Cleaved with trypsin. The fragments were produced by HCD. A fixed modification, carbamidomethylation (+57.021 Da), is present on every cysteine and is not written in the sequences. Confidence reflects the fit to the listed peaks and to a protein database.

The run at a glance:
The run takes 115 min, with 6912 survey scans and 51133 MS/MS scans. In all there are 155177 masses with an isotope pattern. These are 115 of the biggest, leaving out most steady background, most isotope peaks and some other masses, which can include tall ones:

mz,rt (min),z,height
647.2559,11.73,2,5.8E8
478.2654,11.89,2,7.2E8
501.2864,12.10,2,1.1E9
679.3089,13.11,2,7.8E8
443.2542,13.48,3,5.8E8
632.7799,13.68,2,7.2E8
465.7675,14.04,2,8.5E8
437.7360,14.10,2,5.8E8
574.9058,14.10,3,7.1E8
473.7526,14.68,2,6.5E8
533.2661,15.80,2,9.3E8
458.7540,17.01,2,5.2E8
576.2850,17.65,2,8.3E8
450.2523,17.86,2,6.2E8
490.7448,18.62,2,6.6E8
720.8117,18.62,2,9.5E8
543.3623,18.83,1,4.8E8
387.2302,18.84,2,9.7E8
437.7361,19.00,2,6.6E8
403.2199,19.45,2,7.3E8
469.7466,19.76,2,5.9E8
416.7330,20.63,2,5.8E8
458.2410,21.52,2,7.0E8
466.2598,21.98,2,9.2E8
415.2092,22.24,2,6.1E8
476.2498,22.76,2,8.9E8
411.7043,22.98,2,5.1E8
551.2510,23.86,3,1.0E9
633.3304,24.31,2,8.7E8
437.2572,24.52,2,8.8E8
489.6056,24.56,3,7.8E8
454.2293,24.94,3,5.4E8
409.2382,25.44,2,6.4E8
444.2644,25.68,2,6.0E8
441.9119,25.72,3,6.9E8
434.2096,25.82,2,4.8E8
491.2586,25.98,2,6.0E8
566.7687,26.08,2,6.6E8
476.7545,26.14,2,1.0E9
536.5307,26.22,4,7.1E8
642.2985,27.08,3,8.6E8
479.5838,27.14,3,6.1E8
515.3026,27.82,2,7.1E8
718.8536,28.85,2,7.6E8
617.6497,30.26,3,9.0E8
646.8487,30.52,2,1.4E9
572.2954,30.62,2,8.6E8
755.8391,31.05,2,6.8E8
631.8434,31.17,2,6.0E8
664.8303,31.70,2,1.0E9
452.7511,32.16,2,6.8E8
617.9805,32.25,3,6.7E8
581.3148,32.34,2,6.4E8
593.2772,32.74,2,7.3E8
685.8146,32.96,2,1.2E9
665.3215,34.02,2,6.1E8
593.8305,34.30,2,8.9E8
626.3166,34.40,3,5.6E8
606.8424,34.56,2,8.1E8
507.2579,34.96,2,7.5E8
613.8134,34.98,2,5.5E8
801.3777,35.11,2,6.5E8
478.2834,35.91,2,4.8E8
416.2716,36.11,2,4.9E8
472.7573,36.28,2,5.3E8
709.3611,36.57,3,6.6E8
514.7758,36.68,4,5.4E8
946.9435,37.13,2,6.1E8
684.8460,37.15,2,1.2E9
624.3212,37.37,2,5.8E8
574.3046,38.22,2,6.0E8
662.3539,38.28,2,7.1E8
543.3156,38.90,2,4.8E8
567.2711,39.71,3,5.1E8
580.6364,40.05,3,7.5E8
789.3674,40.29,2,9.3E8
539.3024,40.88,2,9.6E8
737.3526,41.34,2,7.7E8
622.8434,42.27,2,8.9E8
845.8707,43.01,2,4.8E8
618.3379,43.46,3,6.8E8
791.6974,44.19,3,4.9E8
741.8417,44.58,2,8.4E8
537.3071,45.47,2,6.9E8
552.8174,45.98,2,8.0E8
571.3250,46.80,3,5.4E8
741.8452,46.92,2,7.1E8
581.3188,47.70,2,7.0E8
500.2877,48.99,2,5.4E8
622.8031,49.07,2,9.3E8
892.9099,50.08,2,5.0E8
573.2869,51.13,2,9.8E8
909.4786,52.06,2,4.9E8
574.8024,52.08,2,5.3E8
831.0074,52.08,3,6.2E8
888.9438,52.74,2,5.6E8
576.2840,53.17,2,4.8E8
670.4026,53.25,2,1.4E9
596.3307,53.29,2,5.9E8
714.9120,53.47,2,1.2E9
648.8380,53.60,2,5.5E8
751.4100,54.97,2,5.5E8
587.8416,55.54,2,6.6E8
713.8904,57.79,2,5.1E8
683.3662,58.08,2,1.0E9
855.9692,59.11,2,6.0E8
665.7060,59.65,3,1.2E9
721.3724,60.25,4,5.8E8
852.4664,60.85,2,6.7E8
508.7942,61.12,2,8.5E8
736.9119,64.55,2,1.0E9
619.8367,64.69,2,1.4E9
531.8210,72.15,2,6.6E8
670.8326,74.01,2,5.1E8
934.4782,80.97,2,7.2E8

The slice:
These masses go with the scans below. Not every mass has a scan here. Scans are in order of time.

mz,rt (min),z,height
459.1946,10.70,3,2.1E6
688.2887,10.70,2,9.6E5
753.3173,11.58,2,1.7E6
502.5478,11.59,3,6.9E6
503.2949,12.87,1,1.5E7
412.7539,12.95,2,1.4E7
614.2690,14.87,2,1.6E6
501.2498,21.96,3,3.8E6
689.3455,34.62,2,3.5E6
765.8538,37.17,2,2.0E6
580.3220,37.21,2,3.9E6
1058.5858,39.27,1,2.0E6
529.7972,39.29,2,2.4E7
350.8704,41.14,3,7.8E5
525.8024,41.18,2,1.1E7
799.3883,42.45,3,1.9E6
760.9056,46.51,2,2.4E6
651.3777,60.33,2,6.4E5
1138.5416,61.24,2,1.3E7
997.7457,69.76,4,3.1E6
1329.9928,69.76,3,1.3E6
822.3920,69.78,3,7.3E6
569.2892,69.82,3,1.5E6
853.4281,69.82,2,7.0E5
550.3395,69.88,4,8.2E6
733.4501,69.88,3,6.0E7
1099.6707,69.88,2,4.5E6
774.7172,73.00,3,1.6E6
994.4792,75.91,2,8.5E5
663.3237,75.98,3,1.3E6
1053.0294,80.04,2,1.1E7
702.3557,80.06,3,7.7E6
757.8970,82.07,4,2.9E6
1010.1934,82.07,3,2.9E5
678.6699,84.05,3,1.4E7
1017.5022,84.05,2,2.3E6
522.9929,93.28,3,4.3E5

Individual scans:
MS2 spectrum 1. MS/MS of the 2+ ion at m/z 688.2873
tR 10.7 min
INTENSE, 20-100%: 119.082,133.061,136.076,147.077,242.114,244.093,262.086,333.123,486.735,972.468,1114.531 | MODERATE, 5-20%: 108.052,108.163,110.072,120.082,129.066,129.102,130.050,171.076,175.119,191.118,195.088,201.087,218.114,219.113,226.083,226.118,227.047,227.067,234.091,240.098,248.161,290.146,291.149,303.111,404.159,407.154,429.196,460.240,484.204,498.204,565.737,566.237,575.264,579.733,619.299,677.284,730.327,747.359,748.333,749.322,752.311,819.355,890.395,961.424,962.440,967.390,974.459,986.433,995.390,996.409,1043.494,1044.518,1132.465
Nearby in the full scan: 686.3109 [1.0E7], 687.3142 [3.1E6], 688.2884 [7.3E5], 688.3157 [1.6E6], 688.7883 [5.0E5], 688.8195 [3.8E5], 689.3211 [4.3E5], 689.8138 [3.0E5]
Peptide call: DQYEQHGHYAQ (0.99)
Peak annotations:
244.093,b2
147.077,y1
136.076,immonium Y
498.204,b8++
130.050,y1-NH3
218.114,y2
110.072,immonium H
201.087,y2-NH3
227.067,b2-NH3
579.733,b9++
1132.465,y9
407.154,b3
226.083,b2-H2O
575.264,y5
129.066,y1-H2O
995.390,b8

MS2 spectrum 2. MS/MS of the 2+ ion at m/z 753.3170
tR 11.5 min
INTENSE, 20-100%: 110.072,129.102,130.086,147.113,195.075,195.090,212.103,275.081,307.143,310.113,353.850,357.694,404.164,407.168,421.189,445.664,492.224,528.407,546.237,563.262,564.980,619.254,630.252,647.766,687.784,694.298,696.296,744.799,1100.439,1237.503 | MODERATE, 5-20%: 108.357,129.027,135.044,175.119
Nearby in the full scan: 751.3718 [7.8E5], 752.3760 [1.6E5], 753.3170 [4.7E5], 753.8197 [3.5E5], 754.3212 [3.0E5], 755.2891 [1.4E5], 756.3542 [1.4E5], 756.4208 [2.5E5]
Peptide call: NPGHDQYMAANCK (0.99)
Peak annotations:
307.143,y2
110.072,immonium H
619.254,y10++
696.296,y12++
407.168,internal-PGHD
744.799,precursor-NH3++
563.262,y5
421.189,y3
492.224,y4
129.102,y1-H2O
687.784,y12-NH3++
275.081,internal-NC
310.113,internal-GHD
195.075,b2-NH3
147.113,y1
694.298,y6
546.237,y5-NH3
212.103,b2
647.766,y11++
1100.439,y9
1237.503,y10
130.086,y1-NH3
404.164,y3-NH3

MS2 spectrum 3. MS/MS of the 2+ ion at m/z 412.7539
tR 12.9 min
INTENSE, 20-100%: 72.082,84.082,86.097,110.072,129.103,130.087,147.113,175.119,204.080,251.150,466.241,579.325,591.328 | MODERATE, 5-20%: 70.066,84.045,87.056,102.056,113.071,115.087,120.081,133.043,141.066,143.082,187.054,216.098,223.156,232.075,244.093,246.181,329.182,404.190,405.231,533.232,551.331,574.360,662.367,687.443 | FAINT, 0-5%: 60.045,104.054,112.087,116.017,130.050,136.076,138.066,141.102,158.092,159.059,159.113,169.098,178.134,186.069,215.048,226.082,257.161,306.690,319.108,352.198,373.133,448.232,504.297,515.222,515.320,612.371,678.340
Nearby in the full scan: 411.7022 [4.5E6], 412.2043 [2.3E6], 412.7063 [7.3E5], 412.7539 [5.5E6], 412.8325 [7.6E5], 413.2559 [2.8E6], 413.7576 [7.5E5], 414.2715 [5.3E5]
Peptide call: HLTNLVK (0.99)
Peak annotations:
72.082,immonium V
110.072,immonium H
86.097,immonium L/I
147.113,y1
251.150,b2
130.087,y1-NH3
579.325,b5
466.241,b4
84.082,immonium K-NH3
129.103,y1-H2O
223.156,a2
329.182,internal-LTN
216.098,internal-TN
551.331,a5
246.181,y2
574.360,y5
87.056,immonium N
687.443,y6
448.232,b4-H2O
352.198,b3
Probably co-isolated: CASVMVR (2+), giving y1 175.119, b2 232.075, b3 319.108, y3 405.231, y4 504.297, y5 591.328, y6 662.367

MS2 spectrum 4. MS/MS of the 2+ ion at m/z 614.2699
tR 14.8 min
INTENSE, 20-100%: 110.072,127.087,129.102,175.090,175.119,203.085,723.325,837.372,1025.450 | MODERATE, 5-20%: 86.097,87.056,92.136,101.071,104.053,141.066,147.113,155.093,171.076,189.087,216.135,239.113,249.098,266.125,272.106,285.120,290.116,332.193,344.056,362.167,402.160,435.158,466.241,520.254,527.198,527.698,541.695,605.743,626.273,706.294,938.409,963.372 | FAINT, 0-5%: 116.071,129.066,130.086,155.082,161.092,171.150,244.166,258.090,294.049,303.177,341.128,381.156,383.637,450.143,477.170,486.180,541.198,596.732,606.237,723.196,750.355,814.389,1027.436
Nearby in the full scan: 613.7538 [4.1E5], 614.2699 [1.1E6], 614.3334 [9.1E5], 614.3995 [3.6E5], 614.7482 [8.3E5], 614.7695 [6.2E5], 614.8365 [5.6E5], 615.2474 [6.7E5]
Peptide call: AMSTNPCYQR (0.99)
Peak annotations:
723.325,y5
175.090,a2
1025.450,y8
837.372,y6
203.085,b2
175.119,y1
104.053,immonium M
938.409,y7
87.056,immonium N
362.167,y5++
101.071,immonium Q
171.076,internal-ST-H2O
626.273,y4
290.116,b3
466.241,y3
706.294,y5-NH3
272.106,b3-H2O
189.087,internal-ST
258.090,internal-PC
303.177,y2
161.092,internal-ST-CO

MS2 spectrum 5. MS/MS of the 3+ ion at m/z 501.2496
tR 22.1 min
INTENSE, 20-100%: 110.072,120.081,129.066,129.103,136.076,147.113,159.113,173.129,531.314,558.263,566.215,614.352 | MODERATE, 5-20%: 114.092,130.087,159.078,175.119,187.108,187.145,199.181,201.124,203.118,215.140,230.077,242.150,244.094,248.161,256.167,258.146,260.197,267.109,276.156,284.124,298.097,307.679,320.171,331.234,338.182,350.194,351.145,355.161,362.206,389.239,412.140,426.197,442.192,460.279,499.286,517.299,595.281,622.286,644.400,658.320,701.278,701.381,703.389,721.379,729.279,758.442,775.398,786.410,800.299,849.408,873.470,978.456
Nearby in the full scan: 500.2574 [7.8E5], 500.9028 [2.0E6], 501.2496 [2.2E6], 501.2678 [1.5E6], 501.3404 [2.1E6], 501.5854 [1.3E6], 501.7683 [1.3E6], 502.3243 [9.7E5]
Peptide call: SVSIHEQVMENTK (0.99)
Peak annotations:
159.113,a2
110.072,immonium H
147.113,y1
129.103,y1-H2O
558.263,y9++
130.087,y1-NH3
338.182,internal-SIH
187.108,b2
658.320,y11++
978.456,y8
248.161,y2
622.286,y5
320.171,internal-SIH-H2O
849.408,y7
362.206,y3

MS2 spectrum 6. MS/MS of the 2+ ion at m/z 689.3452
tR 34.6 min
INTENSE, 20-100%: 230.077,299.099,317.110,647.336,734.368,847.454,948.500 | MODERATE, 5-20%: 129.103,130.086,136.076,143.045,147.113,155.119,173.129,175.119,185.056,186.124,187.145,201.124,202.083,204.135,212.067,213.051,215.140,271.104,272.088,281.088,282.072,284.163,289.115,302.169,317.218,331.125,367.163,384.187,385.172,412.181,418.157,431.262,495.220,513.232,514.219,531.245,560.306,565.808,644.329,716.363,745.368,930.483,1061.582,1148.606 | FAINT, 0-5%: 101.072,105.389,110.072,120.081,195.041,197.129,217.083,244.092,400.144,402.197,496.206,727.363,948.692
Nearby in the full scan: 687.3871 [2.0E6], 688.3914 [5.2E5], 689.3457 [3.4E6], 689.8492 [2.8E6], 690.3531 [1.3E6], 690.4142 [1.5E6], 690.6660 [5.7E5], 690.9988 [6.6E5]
Peptide call: DNSITLSSENLGK (0.99)
Peak annotations:
299.099,b3-H2O
948.500,y9
230.077,b2
734.368,y7
317.110,b3
847.454,y8
647.336,y6
204.135,y2
173.129,internal-SI-CO
202.083,a2
212.067,b2-H2O
412.181,b4-H2O
431.262,y4
1061.582,y10
317.218,y3
531.245,b5
213.051,b2-NH3
289.115,a3
129.103,y1-H2O
284.163,internal-SIT-H2O
1148.606,y11
187.145,internal-IT-CO
513.232,b5-H2O
560.306,y5
302.169,internal-SIT
418.157,internal-SSEN
930.483,y9-H2O
201.124,internal-SI
331.125,internal-SEN
130.086,y1-NH3
186.124,y2-H2O
215.140,internal-IT
514.219,b5-NH3
147.113,y1
644.329,b6
716.363,y7-H2O
565.808,y11-H2O++
197.129,internal-IT-H2O
244.092,internal-EN
217.083,internal-SE

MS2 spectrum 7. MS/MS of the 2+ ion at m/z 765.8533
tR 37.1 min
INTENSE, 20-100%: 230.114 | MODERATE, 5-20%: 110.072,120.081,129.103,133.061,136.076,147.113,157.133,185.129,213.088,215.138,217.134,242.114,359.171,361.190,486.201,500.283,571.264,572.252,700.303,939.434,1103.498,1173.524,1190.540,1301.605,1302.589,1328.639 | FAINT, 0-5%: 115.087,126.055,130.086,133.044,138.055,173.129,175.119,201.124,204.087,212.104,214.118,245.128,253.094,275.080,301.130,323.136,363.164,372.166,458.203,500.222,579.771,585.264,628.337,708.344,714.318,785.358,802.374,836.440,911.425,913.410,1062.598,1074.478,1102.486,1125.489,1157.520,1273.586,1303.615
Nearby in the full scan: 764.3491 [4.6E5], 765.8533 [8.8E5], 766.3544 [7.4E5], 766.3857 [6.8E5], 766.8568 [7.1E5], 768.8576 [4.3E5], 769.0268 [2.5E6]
Peptide call: SGPFNVEAHYAQPN (0.99)
Peak annotations:
230.114,y2
133.061,y1
213.088,y2-NH3
110.072,immonium H
486.201,b5-NH3
217.134,internal-PF-CO
242.114,b3
136.076,immonium Y
1173.524,b11
361.190,internal-FNV
939.434,b9
120.081,immonium F
359.171,internal-PFN
500.222,internal-HYAQ
585.264,b6-NH3
214.118,a3
245.128,internal-PF
802.374,b8
1125.489,y10-NH3
372.166,internal-AHY
301.130,internal-HY
212.104,y2-H2O
363.164,internal-YAQ

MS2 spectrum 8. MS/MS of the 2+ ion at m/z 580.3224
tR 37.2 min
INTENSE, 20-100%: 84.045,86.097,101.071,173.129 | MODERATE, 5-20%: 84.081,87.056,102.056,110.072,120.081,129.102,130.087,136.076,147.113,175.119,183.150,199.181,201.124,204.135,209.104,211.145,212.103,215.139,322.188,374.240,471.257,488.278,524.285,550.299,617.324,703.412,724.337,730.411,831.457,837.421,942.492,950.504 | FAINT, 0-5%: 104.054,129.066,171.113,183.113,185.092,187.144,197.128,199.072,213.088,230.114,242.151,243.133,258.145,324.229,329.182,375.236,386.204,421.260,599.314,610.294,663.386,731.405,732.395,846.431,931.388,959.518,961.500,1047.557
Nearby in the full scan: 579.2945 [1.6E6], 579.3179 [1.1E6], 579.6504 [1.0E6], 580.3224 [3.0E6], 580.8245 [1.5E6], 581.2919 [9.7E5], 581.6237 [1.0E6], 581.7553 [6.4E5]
Peptide call: SLQTLENGLGK (0.99)
Peak annotations:
86.097,immonium L/I
173.129,a2
101.071,immonium Q
84.045,immonium E-H2O
201.124,b2
831.457,y8
471.257,y5-NH3
129.102,y1-H2O
204.135,y2
102.056,immonium E
84.081,immonium K-NH3
147.113,y1
617.324,y6
215.139,internal-TL
87.056,immonium N
488.278,y5
730.411,y7
942.492,y9-NH3
130.087,y1-NH3
374.240,y4
212.103,internal-QT-H2O
959.518,y9
197.128,internal-TL-H2O
599.314,y6-H2O
329.182,b3
242.151,internal-LQ
243.133,internal-LE
187.144,internal-TL-CO
183.113,b2-H2O
171.113,internal-GL
230.114,internal-QT

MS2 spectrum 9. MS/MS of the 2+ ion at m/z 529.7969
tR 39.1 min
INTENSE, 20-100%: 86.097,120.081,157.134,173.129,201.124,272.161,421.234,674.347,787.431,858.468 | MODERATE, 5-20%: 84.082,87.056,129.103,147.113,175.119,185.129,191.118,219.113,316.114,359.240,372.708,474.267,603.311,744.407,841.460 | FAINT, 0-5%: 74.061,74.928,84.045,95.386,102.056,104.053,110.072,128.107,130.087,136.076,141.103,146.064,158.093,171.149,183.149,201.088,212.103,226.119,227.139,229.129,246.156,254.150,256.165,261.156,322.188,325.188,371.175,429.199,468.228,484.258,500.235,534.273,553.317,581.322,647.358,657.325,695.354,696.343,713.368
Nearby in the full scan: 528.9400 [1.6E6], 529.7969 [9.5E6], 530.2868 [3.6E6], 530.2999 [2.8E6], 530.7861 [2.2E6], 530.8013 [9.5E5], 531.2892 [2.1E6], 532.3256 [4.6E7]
Peptide call: SLAIAEDIAR (0.99)
Peak annotations:
173.129,a2
201.124,b2
674.347,y6
86.097,immonium L/I
272.161,b3
858.468,y8
157.134,internal-LA-CO
787.431,y7
359.240,y3
603.311,y5
175.119,y1
474.267,y4
185.129,internal-LA
316.114,internal-AED
102.056,immonium E
84.045,immonium E-H2O
429.199,internal-IAED
246.156,y2
201.088,internal-AE
254.150,b3-H2O
229.129,y2-NH3
158.093,y1-NH3
256.165,internal-AIA
657.325,y6-NH3

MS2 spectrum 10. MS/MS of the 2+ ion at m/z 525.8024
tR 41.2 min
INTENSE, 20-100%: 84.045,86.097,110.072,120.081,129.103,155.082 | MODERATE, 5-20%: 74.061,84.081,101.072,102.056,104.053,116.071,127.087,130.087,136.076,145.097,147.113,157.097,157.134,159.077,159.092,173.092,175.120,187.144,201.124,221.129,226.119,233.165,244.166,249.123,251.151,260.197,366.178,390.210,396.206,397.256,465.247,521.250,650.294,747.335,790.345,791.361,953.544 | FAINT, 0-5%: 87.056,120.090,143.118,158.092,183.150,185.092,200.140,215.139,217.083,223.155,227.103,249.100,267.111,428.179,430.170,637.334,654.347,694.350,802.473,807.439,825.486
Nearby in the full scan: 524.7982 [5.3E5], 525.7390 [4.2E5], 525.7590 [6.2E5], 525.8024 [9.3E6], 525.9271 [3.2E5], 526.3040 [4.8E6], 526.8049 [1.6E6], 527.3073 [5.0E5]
Peptide call: PGASDIIHIK (0.99)
Peak annotations:
86.097,immonium L/I
110.072,immonium H
129.103,y1-H2O
155.082,b2
147.113,y1
84.081,immonium K-NH3
130.087,y1-NH3
953.544,y9
127.087,a2
226.119,b3
260.197,y2
397.256,y3
396.206,b8++
428.179,b5
825.486,y7
654.347,b7

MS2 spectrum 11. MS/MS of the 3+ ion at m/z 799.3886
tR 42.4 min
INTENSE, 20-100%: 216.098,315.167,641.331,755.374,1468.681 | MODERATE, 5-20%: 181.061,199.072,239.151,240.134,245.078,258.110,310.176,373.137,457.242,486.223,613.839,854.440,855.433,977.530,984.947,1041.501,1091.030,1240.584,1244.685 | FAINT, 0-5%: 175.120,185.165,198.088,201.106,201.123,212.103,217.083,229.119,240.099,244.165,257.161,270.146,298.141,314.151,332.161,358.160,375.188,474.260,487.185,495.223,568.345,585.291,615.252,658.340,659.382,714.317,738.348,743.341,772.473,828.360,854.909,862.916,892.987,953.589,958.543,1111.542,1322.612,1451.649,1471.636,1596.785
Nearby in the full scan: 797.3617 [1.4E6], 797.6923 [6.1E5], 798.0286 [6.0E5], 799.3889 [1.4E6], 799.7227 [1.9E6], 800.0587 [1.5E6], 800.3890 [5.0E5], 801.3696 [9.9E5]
Peptide call: SQVLDEQKPMEEQVNPSFYK (0.99)
Peak annotations:
216.098,b2
1468.681,y12
641.331,y5
315.167,b3
755.374,y6
854.440,y7
310.176,y2
245.078,internal-DE
199.072,b2-NH3
1041.501,y17++
984.947,y16++
373.137,internal-DEQ
1091.030,y18++
486.223,internal-LDEQ
258.110,internal-EQ
457.242,y3
1240.584,y10
1596.785,y13
240.099,internal-EQ-H2O
1451.649,y12-NH3
298.141,b3-NH3
201.123,internal-LD-CO
229.119,internal-LD
1111.542,y9
212.103,internal-NP
358.160,internal-LDE
332.161,internal-PSF
198.088,b2-H2O
217.083,internal-DE-CO
257.161,internal-QK
314.151,internal-PSF-H2O
495.223,internal-PSFY
738.348,y6-NH3
714.317,internal-PMEEQV
487.185,internal-PMEE
862.916,y14++

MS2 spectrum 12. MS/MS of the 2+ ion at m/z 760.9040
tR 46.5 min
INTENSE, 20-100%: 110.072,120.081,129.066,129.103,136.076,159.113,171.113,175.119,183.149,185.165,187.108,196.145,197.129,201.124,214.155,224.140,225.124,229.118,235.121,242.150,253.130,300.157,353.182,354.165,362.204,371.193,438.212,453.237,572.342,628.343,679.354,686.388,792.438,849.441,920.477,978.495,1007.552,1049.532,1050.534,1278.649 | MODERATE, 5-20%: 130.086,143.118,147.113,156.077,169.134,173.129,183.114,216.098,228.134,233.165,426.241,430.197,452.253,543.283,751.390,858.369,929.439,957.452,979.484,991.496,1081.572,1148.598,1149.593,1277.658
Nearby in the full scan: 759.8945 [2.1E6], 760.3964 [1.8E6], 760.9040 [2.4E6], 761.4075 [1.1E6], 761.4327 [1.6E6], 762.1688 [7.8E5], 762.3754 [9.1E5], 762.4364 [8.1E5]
Peptide call: SVLSGDAVILQGQPH (0.75)
Peak annotations:
159.113,a2
253.130,y2
187.108,b2
110.072,immonium H
679.354,y6
792.438,y7
438.212,y4
235.121,y2-H2O
156.077,y1

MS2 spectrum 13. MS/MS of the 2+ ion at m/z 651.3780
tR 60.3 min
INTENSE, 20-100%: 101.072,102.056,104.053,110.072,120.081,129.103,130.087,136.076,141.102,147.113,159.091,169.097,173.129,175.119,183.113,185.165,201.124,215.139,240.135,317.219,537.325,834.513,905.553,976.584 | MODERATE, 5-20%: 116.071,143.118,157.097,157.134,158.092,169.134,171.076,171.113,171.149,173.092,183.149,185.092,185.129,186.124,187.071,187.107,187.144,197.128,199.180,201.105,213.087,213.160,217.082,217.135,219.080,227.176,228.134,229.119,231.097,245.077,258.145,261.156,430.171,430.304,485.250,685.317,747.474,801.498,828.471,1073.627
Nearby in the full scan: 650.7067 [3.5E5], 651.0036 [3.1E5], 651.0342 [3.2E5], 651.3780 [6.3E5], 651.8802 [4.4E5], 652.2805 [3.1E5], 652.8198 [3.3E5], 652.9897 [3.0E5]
Peptide call: EVPAASGFLIGLK (0.99)
Peak annotations:
120.081,immonium F
201.124,a2
147.113,y1
905.553,y9
129.103,y1-H2O
976.584,y10
537.325,y11++
102.056,a1
240.135,internal-PAA
130.087,y1-NH3
834.513,y8
317.219,y3
229.119,b2
1073.627,y11
747.474,y7
430.304,y4

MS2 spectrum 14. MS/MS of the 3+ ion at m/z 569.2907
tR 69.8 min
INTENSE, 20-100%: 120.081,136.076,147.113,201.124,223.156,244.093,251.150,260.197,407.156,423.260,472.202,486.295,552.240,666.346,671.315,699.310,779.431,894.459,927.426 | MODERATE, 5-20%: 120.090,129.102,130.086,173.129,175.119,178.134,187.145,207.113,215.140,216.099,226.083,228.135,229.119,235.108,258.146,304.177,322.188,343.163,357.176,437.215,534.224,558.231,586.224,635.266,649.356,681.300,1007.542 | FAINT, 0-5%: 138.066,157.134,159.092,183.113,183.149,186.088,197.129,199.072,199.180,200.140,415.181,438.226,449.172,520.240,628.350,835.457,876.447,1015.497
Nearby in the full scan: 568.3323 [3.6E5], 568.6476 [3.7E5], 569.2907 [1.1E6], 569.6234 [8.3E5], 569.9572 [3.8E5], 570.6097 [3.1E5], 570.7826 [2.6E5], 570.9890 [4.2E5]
Peptide call: HIADDFLDINEYLK (0.90)
Peak annotations:
120.081,immonium F
699.310,b6
552.240,b5
894.459,y7
223.156,a2
201.124,internal-LD-CO
136.076,immonium Y
251.150,b2
666.346,y5
671.315,a6
244.093,internal-NE
147.113,y1
472.202,internal-DINE
407.156,internal-NEY
927.426,b8
260.197,y2
779.431,y6
423.260,y3
229.119,internal-LD
129.102,y1-H2O
130.086,y1-NH3
437.215,b4
343.163,internal-DIN
357.176,internal-INE
1007.542,y8
304.177,b3-H2O
228.135,internal-IN
322.188,b3
681.300,b6-H2O
226.083,internal-NE-H2O
216.099,internal-NE-CO
415.181,internal-IADD
520.240,internal-INEY
200.140,internal-IN-CO
876.447,y7-H2O

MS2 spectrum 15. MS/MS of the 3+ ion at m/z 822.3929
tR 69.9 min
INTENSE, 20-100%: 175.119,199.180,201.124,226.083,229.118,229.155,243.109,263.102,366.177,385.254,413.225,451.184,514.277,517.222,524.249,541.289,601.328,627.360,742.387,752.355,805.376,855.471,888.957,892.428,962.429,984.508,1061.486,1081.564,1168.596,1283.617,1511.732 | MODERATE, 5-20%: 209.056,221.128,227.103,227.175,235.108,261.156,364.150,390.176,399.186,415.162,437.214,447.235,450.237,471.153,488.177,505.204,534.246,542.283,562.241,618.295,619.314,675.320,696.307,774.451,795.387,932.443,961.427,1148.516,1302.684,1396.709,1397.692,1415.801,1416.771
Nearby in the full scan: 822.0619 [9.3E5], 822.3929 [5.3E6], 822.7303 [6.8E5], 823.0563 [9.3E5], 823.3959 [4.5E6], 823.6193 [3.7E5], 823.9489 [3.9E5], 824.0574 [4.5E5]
Peptide call: NQFDLSTFDIDSPEIDLTHTR with an M+1 precursor (0.99)
Peak annotations:
1081.564,y9
1283.617,y11
1168.596,y10
243.109,b2
201.124,internal-LS
742.387,y6
627.360,y5
226.083,b2-NH3
541.289,y9++
855.471,y7
451.184,internal-STFD
514.277,y4
175.119,y1
984.508,y8
263.102,internal-FD
229.118,internal-DL
1511.732,y13
413.225,y3
364.150,internal-TFD
505.204,b4
390.176,b3
618.295,b5
227.103,internal-PE
1396.709,y12
488.177,b4-NH3
235.108,internal-FD-CO

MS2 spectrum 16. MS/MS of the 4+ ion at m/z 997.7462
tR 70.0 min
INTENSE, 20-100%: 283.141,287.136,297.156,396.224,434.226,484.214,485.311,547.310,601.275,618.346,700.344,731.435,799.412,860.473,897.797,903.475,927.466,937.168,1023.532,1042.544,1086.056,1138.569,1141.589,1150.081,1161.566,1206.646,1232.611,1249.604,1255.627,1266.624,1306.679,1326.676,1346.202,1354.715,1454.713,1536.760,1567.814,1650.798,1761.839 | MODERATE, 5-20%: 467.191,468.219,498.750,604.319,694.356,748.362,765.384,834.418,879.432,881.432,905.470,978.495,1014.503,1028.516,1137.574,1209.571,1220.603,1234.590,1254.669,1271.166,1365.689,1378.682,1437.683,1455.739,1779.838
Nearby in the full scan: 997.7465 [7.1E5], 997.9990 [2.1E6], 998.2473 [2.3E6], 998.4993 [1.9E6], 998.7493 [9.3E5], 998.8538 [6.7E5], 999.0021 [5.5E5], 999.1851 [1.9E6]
Peptide call: WAASGQVVQSFAPANNSPIANVQNGNVQDYEIAISEAK (0.90)
Peak annotations:
434.226,y4
618.346,y6
1266.624,y11
1138.569,y10
700.344,b7
484.214,internal-PANNS
1232.611,b12
547.310,y5
731.435,y7
1023.532,y9
860.473,y8
799.412,b8
283.141,internal-PAN
1249.604,y11-NH3
287.136,internal-AASG
1650.798,y15
1536.760,y14
601.275,b6
927.466,b9
1761.839,y16-NH3
1161.566,b11
396.224,internal-PIAN
1014.503,b10
1365.689,y12
1378.682,y26++

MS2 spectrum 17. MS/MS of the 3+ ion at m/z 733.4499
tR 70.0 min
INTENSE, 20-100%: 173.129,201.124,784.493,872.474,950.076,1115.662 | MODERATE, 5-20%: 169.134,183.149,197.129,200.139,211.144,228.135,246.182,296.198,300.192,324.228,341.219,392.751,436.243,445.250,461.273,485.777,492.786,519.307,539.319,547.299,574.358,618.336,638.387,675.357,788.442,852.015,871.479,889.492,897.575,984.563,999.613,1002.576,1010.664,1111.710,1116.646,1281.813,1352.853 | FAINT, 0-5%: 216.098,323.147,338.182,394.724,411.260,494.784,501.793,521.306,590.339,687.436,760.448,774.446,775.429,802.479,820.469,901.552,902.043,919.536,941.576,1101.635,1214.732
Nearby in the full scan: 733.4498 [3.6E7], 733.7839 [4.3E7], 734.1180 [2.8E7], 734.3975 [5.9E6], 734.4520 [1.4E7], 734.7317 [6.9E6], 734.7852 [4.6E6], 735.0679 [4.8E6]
Peptide call: TVVPVVGGHAGITIIPLLSQVK (0.99)
Peak annotations:
201.124,b2
173.129,a2
784.493,y7
950.076,y19++
461.273,y4
392.751,y7++
574.358,y5
197.129,internal-VP
169.134,internal-VP-CO
1281.813,y12
1111.710,y10
547.299,internal-PVVGGH
300.192,b3
897.575,y8
211.144,internal-IP
200.139,internal-QV-CO
539.319,internal-PLLSQ
183.149,internal-IP-CO
852.015,y17++
324.228,internal-IIP
1352.853,y13
638.387,internal-PLLSQV
228.135,internal-QV
999.613,y20++
296.198,internal-VVP
246.182,y2
1010.664,y9
216.098,internal-SQ
687.436,y6
802.479,y16++
323.147,internal-GGHA
901.552,y18++
411.260,internal-PLLS

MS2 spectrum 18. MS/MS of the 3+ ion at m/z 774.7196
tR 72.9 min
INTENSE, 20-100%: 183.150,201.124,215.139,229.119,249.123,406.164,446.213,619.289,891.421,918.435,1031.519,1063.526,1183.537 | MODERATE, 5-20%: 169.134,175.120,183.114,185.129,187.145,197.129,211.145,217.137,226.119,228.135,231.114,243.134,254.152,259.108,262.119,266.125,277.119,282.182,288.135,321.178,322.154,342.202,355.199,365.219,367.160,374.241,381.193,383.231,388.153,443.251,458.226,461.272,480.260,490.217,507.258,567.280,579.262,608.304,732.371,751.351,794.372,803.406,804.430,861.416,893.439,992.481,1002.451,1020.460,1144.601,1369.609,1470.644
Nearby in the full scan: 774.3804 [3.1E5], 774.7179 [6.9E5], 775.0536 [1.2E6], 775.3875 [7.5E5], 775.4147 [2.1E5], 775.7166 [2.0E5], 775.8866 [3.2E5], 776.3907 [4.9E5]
Peptide call: DIITGAPIATWYEPGETWSSK (0.99)
Peak annotations:
891.421,y8
201.124,a2
229.119,b2
1183.537,y10
446.213,y8++
1020.460,y9
507.258,y4
608.304,y5
794.372,y7
282.182,internal-API
321.178,y3
732.371,internal-PIATWY
383.231,internal-PIAT
1002.451,y9-H2O
342.202,b3
1470.644,y12
443.251,b4
1369.609,y11
226.119,internal-GAP

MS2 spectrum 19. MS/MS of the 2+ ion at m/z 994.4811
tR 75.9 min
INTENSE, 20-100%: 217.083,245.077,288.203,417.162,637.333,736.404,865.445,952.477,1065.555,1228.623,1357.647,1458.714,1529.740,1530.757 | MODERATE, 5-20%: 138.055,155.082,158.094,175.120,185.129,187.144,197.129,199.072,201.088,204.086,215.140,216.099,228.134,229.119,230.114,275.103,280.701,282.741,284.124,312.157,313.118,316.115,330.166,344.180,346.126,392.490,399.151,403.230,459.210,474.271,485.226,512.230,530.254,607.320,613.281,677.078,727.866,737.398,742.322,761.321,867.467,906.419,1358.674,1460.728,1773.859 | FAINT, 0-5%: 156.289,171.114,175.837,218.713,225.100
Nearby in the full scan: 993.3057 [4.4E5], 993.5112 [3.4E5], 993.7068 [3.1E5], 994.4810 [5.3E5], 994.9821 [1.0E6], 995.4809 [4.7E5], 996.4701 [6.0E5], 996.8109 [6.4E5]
Peptide call: LTDEATEYISEVYADIR (0.99)
Peak annotations:
288.203,y2
952.477,y8
1228.623,y10
1458.714,y12
1065.555,y9
217.083,internal-TD
736.404,y6
245.077,internal-DE
637.333,y5
1529.740,y13
417.162,internal-TDEA
865.445,y7
175.120,y1
312.157,b3-H2O
215.140,b2
330.166,b3
346.126,internal-TDE
459.210,b4
229.119,internal-EV
512.230,b5-H2O
187.144,a2
316.115,internal-DEA
742.322,b7-H2O
197.129,b2-H2O
613.281,b6-H2O
474.271,y4
201.088,internal-EA
530.254,b5
403.230,y3
158.094,y1-NH3
199.072,internal-TD-H2O

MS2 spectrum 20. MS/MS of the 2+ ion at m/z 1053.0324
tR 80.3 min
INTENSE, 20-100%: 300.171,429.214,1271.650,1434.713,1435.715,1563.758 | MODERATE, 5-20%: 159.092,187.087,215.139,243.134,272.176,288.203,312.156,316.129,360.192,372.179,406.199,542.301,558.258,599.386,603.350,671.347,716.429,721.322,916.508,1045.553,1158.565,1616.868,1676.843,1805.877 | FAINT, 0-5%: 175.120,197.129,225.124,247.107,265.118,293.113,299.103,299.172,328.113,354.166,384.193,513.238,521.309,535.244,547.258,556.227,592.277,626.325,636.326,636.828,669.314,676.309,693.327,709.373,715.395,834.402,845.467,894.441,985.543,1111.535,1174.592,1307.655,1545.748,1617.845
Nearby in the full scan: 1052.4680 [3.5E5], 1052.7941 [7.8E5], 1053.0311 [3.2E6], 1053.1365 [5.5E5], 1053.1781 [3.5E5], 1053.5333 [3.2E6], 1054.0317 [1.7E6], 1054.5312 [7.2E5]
Peptide call: IWELEYPEEAEISLDRL (0.99)
Peak annotations:
1271.650,y11
1435.715,y12 isotope
1434.713,y12
429.214,b3
300.171,b2
1563.758,y13
272.176,a2
316.129,internal-WE
288.203,y2
159.092,immonium W
1676.843,y14
1805.877,y15
558.258,internal-WELE
603.350,y5
243.134,internal-EL
916.508,y8
1045.553,y9
372.179,internal-ELE
716.429,y6
542.301,b4
671.347,b5
406.199,internal-LEY
215.139,internal-EL-CO
845.467,y7
556.227,internal-PEEAE
293.113,internal-EY
1174.592,y10
834.402,b6
1545.748,y13-H2O
636.828,y11++ isotope
354.166,internal-ELE-H2O
535.244,internal-ELEY
636.326,y11++
225.124,internal-EL-H2O
265.118,internal-EY-CO
669.314,internal-PEEAEI
894.441,y15-H2O++

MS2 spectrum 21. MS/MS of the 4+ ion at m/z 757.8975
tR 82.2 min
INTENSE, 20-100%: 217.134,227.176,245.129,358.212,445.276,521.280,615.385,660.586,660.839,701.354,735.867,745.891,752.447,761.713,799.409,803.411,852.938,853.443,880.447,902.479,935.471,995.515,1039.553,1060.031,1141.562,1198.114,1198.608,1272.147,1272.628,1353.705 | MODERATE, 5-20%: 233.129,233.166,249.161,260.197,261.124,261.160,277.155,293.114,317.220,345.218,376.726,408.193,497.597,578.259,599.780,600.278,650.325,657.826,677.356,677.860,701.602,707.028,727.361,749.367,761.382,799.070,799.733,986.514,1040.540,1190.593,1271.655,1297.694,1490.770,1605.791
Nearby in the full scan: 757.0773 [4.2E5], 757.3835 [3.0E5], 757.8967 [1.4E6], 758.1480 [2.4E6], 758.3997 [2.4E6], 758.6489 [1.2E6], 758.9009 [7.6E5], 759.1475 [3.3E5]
Peptide call: LLYPFLYEWVVDHGGSISAEHGIGQLK (0.99)
Peak annotations:
227.176,b2
245.129,internal-PF
217.134,internal-PF-CO
358.212,internal-PFL
1141.562,y21++
615.385,y6
1198.608,b21-H2O++
853.443,y17++ isotope
660.839,y24++++ isotope
1272.147,y23++ isotope
995.515,b17++
852.938,y17++
1039.553,b8
1353.705,y14
745.891,y15++
761.713,y21+++ isotope
880.447,y24+++
1060.031,y20++
1198.114,y22++
752.447,y7
902.479,y18++
660.586,y24++++
445.276,y4
799.409,y22+++ isotope
803.411,y16++
701.354,y25++++
521.280,internal-LYPF
761.382,y21+++
701.602,y25++++ isotope
650.325,internal-PFLYE
1271.655,y23++
233.166,internal-FL-CO
578.259,internal-YEWV
261.124,internal-YP
233.129,internal-YP-CO
408.193,internal-YPF
249.161,internal-LY-CO
677.860,y14++ isotope
260.197,y2
376.726,y7++
677.356,y14++
799.070,y22+++
277.155,internal-LY
497.597,y15+++
1490.770,y15
261.160,internal-FL
986.514,b17-H2O++
293.114,internal-YE
1605.791,y16
707.028,y20+++

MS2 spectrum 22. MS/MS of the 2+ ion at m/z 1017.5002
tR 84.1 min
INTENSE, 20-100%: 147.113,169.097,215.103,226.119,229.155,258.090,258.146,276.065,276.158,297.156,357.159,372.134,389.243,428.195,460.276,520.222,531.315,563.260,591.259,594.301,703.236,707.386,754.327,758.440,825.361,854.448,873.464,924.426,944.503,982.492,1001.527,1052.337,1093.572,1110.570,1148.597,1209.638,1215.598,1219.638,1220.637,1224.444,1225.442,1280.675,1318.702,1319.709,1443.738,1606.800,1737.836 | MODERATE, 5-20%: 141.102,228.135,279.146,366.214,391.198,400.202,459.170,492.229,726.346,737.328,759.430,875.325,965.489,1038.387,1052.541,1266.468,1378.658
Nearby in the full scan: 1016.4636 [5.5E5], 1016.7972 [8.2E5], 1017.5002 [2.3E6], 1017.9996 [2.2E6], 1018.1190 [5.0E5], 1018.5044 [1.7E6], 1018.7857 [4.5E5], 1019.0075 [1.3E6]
Peptide call: APQMYYAVQQFLNNHPL (0.99)
Peak annotations:
357.159,internal-PQM
297.156,b3
1443.738,y12
1280.675,y11
428.195,b4
591.259,b5
754.327,b6
520.222,internal-PQMY
707.386,y6
1209.638,y10
1606.800,y13
229.155,y2
594.301,y5
854.448,y7
825.361,b7
1110.570,y9
169.097,b2
924.426,b8
1737.836,y14
279.146,b3-H2O
141.102,a2
366.214,y3
965.489,y8-NH3
400.202,a4

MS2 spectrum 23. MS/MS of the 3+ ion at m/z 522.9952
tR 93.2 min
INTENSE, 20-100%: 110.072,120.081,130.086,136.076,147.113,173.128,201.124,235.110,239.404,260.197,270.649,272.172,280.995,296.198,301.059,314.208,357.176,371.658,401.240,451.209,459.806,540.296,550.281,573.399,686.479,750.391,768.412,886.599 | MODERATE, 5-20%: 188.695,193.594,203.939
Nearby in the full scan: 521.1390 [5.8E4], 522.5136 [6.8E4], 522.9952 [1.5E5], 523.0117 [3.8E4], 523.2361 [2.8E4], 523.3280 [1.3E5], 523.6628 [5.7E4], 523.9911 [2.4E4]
Peptide call: not identified

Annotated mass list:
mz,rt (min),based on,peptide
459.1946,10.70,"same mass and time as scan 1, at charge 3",DQYEQHGHYAQ
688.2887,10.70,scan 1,DQYEQHGHYAQ
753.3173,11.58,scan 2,NPGHDQYMAANCK
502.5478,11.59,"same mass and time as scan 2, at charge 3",NPGHDQYMAANCK
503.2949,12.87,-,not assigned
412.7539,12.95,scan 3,HLTNLVK
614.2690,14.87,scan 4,AMSTNPCYQR
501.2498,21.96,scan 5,SVSIHEQVMENTK
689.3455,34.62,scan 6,DNSITLSSENLGK
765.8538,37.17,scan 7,SGPFNVEAHYAQPN
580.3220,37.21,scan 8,SLQTLENGLGK
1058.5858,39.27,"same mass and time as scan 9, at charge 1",SLAIAEDIAR
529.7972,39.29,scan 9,SLAIAEDIAR
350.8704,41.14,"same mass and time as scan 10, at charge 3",PGASDIIHIK
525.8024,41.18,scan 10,PGASDIIHIK
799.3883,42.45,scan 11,SQVLDEQKPMEEQVNPSFYK
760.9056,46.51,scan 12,SVLSGDAVILQGQPH (uncertain)
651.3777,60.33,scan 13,EVPAASGFLIGLK
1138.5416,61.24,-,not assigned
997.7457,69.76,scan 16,WAASGQVVQSFAPANNSPIANVQNGNVQDYEIAISEAK
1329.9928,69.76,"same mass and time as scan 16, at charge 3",WAASGQVVQSFAPANNSPIANVQNGNVQDYEIAISEAK
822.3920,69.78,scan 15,NQFDLSTFDIDSPEIDLTHTR with an M+1 precursor
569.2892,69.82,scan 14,HIADDFLDINEYLK
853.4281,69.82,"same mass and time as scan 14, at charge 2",HIADDFLDINEYLK
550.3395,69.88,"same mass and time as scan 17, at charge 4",TVVPVVGGHAGITIIPLLSQVK
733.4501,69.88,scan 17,TVVPVVGGHAGITIIPLLSQVK
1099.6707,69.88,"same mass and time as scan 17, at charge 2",TVVPVVGGHAGITIIPLLSQVK
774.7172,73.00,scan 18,DIITGAPIATWYEPGETWSSK
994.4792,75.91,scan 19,LTDEATEYISEVYADIR
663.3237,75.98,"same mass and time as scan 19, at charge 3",LTDEATEYISEVYADIR
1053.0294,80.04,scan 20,IWELEYPEEAEISLDRL
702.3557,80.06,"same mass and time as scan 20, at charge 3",IWELEYPEEAEISLDRL
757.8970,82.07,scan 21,LLYPFLYEWVVDHGGSISAEHGIGQLK
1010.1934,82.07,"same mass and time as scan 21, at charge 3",LLYPFLYEWVVDHGGSISAEHGIGQLK
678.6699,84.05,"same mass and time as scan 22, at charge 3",APQMYYAVQQFLNNHPL
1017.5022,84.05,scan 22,APQMYYAVQQFLNNHPL
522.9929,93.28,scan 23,not assigned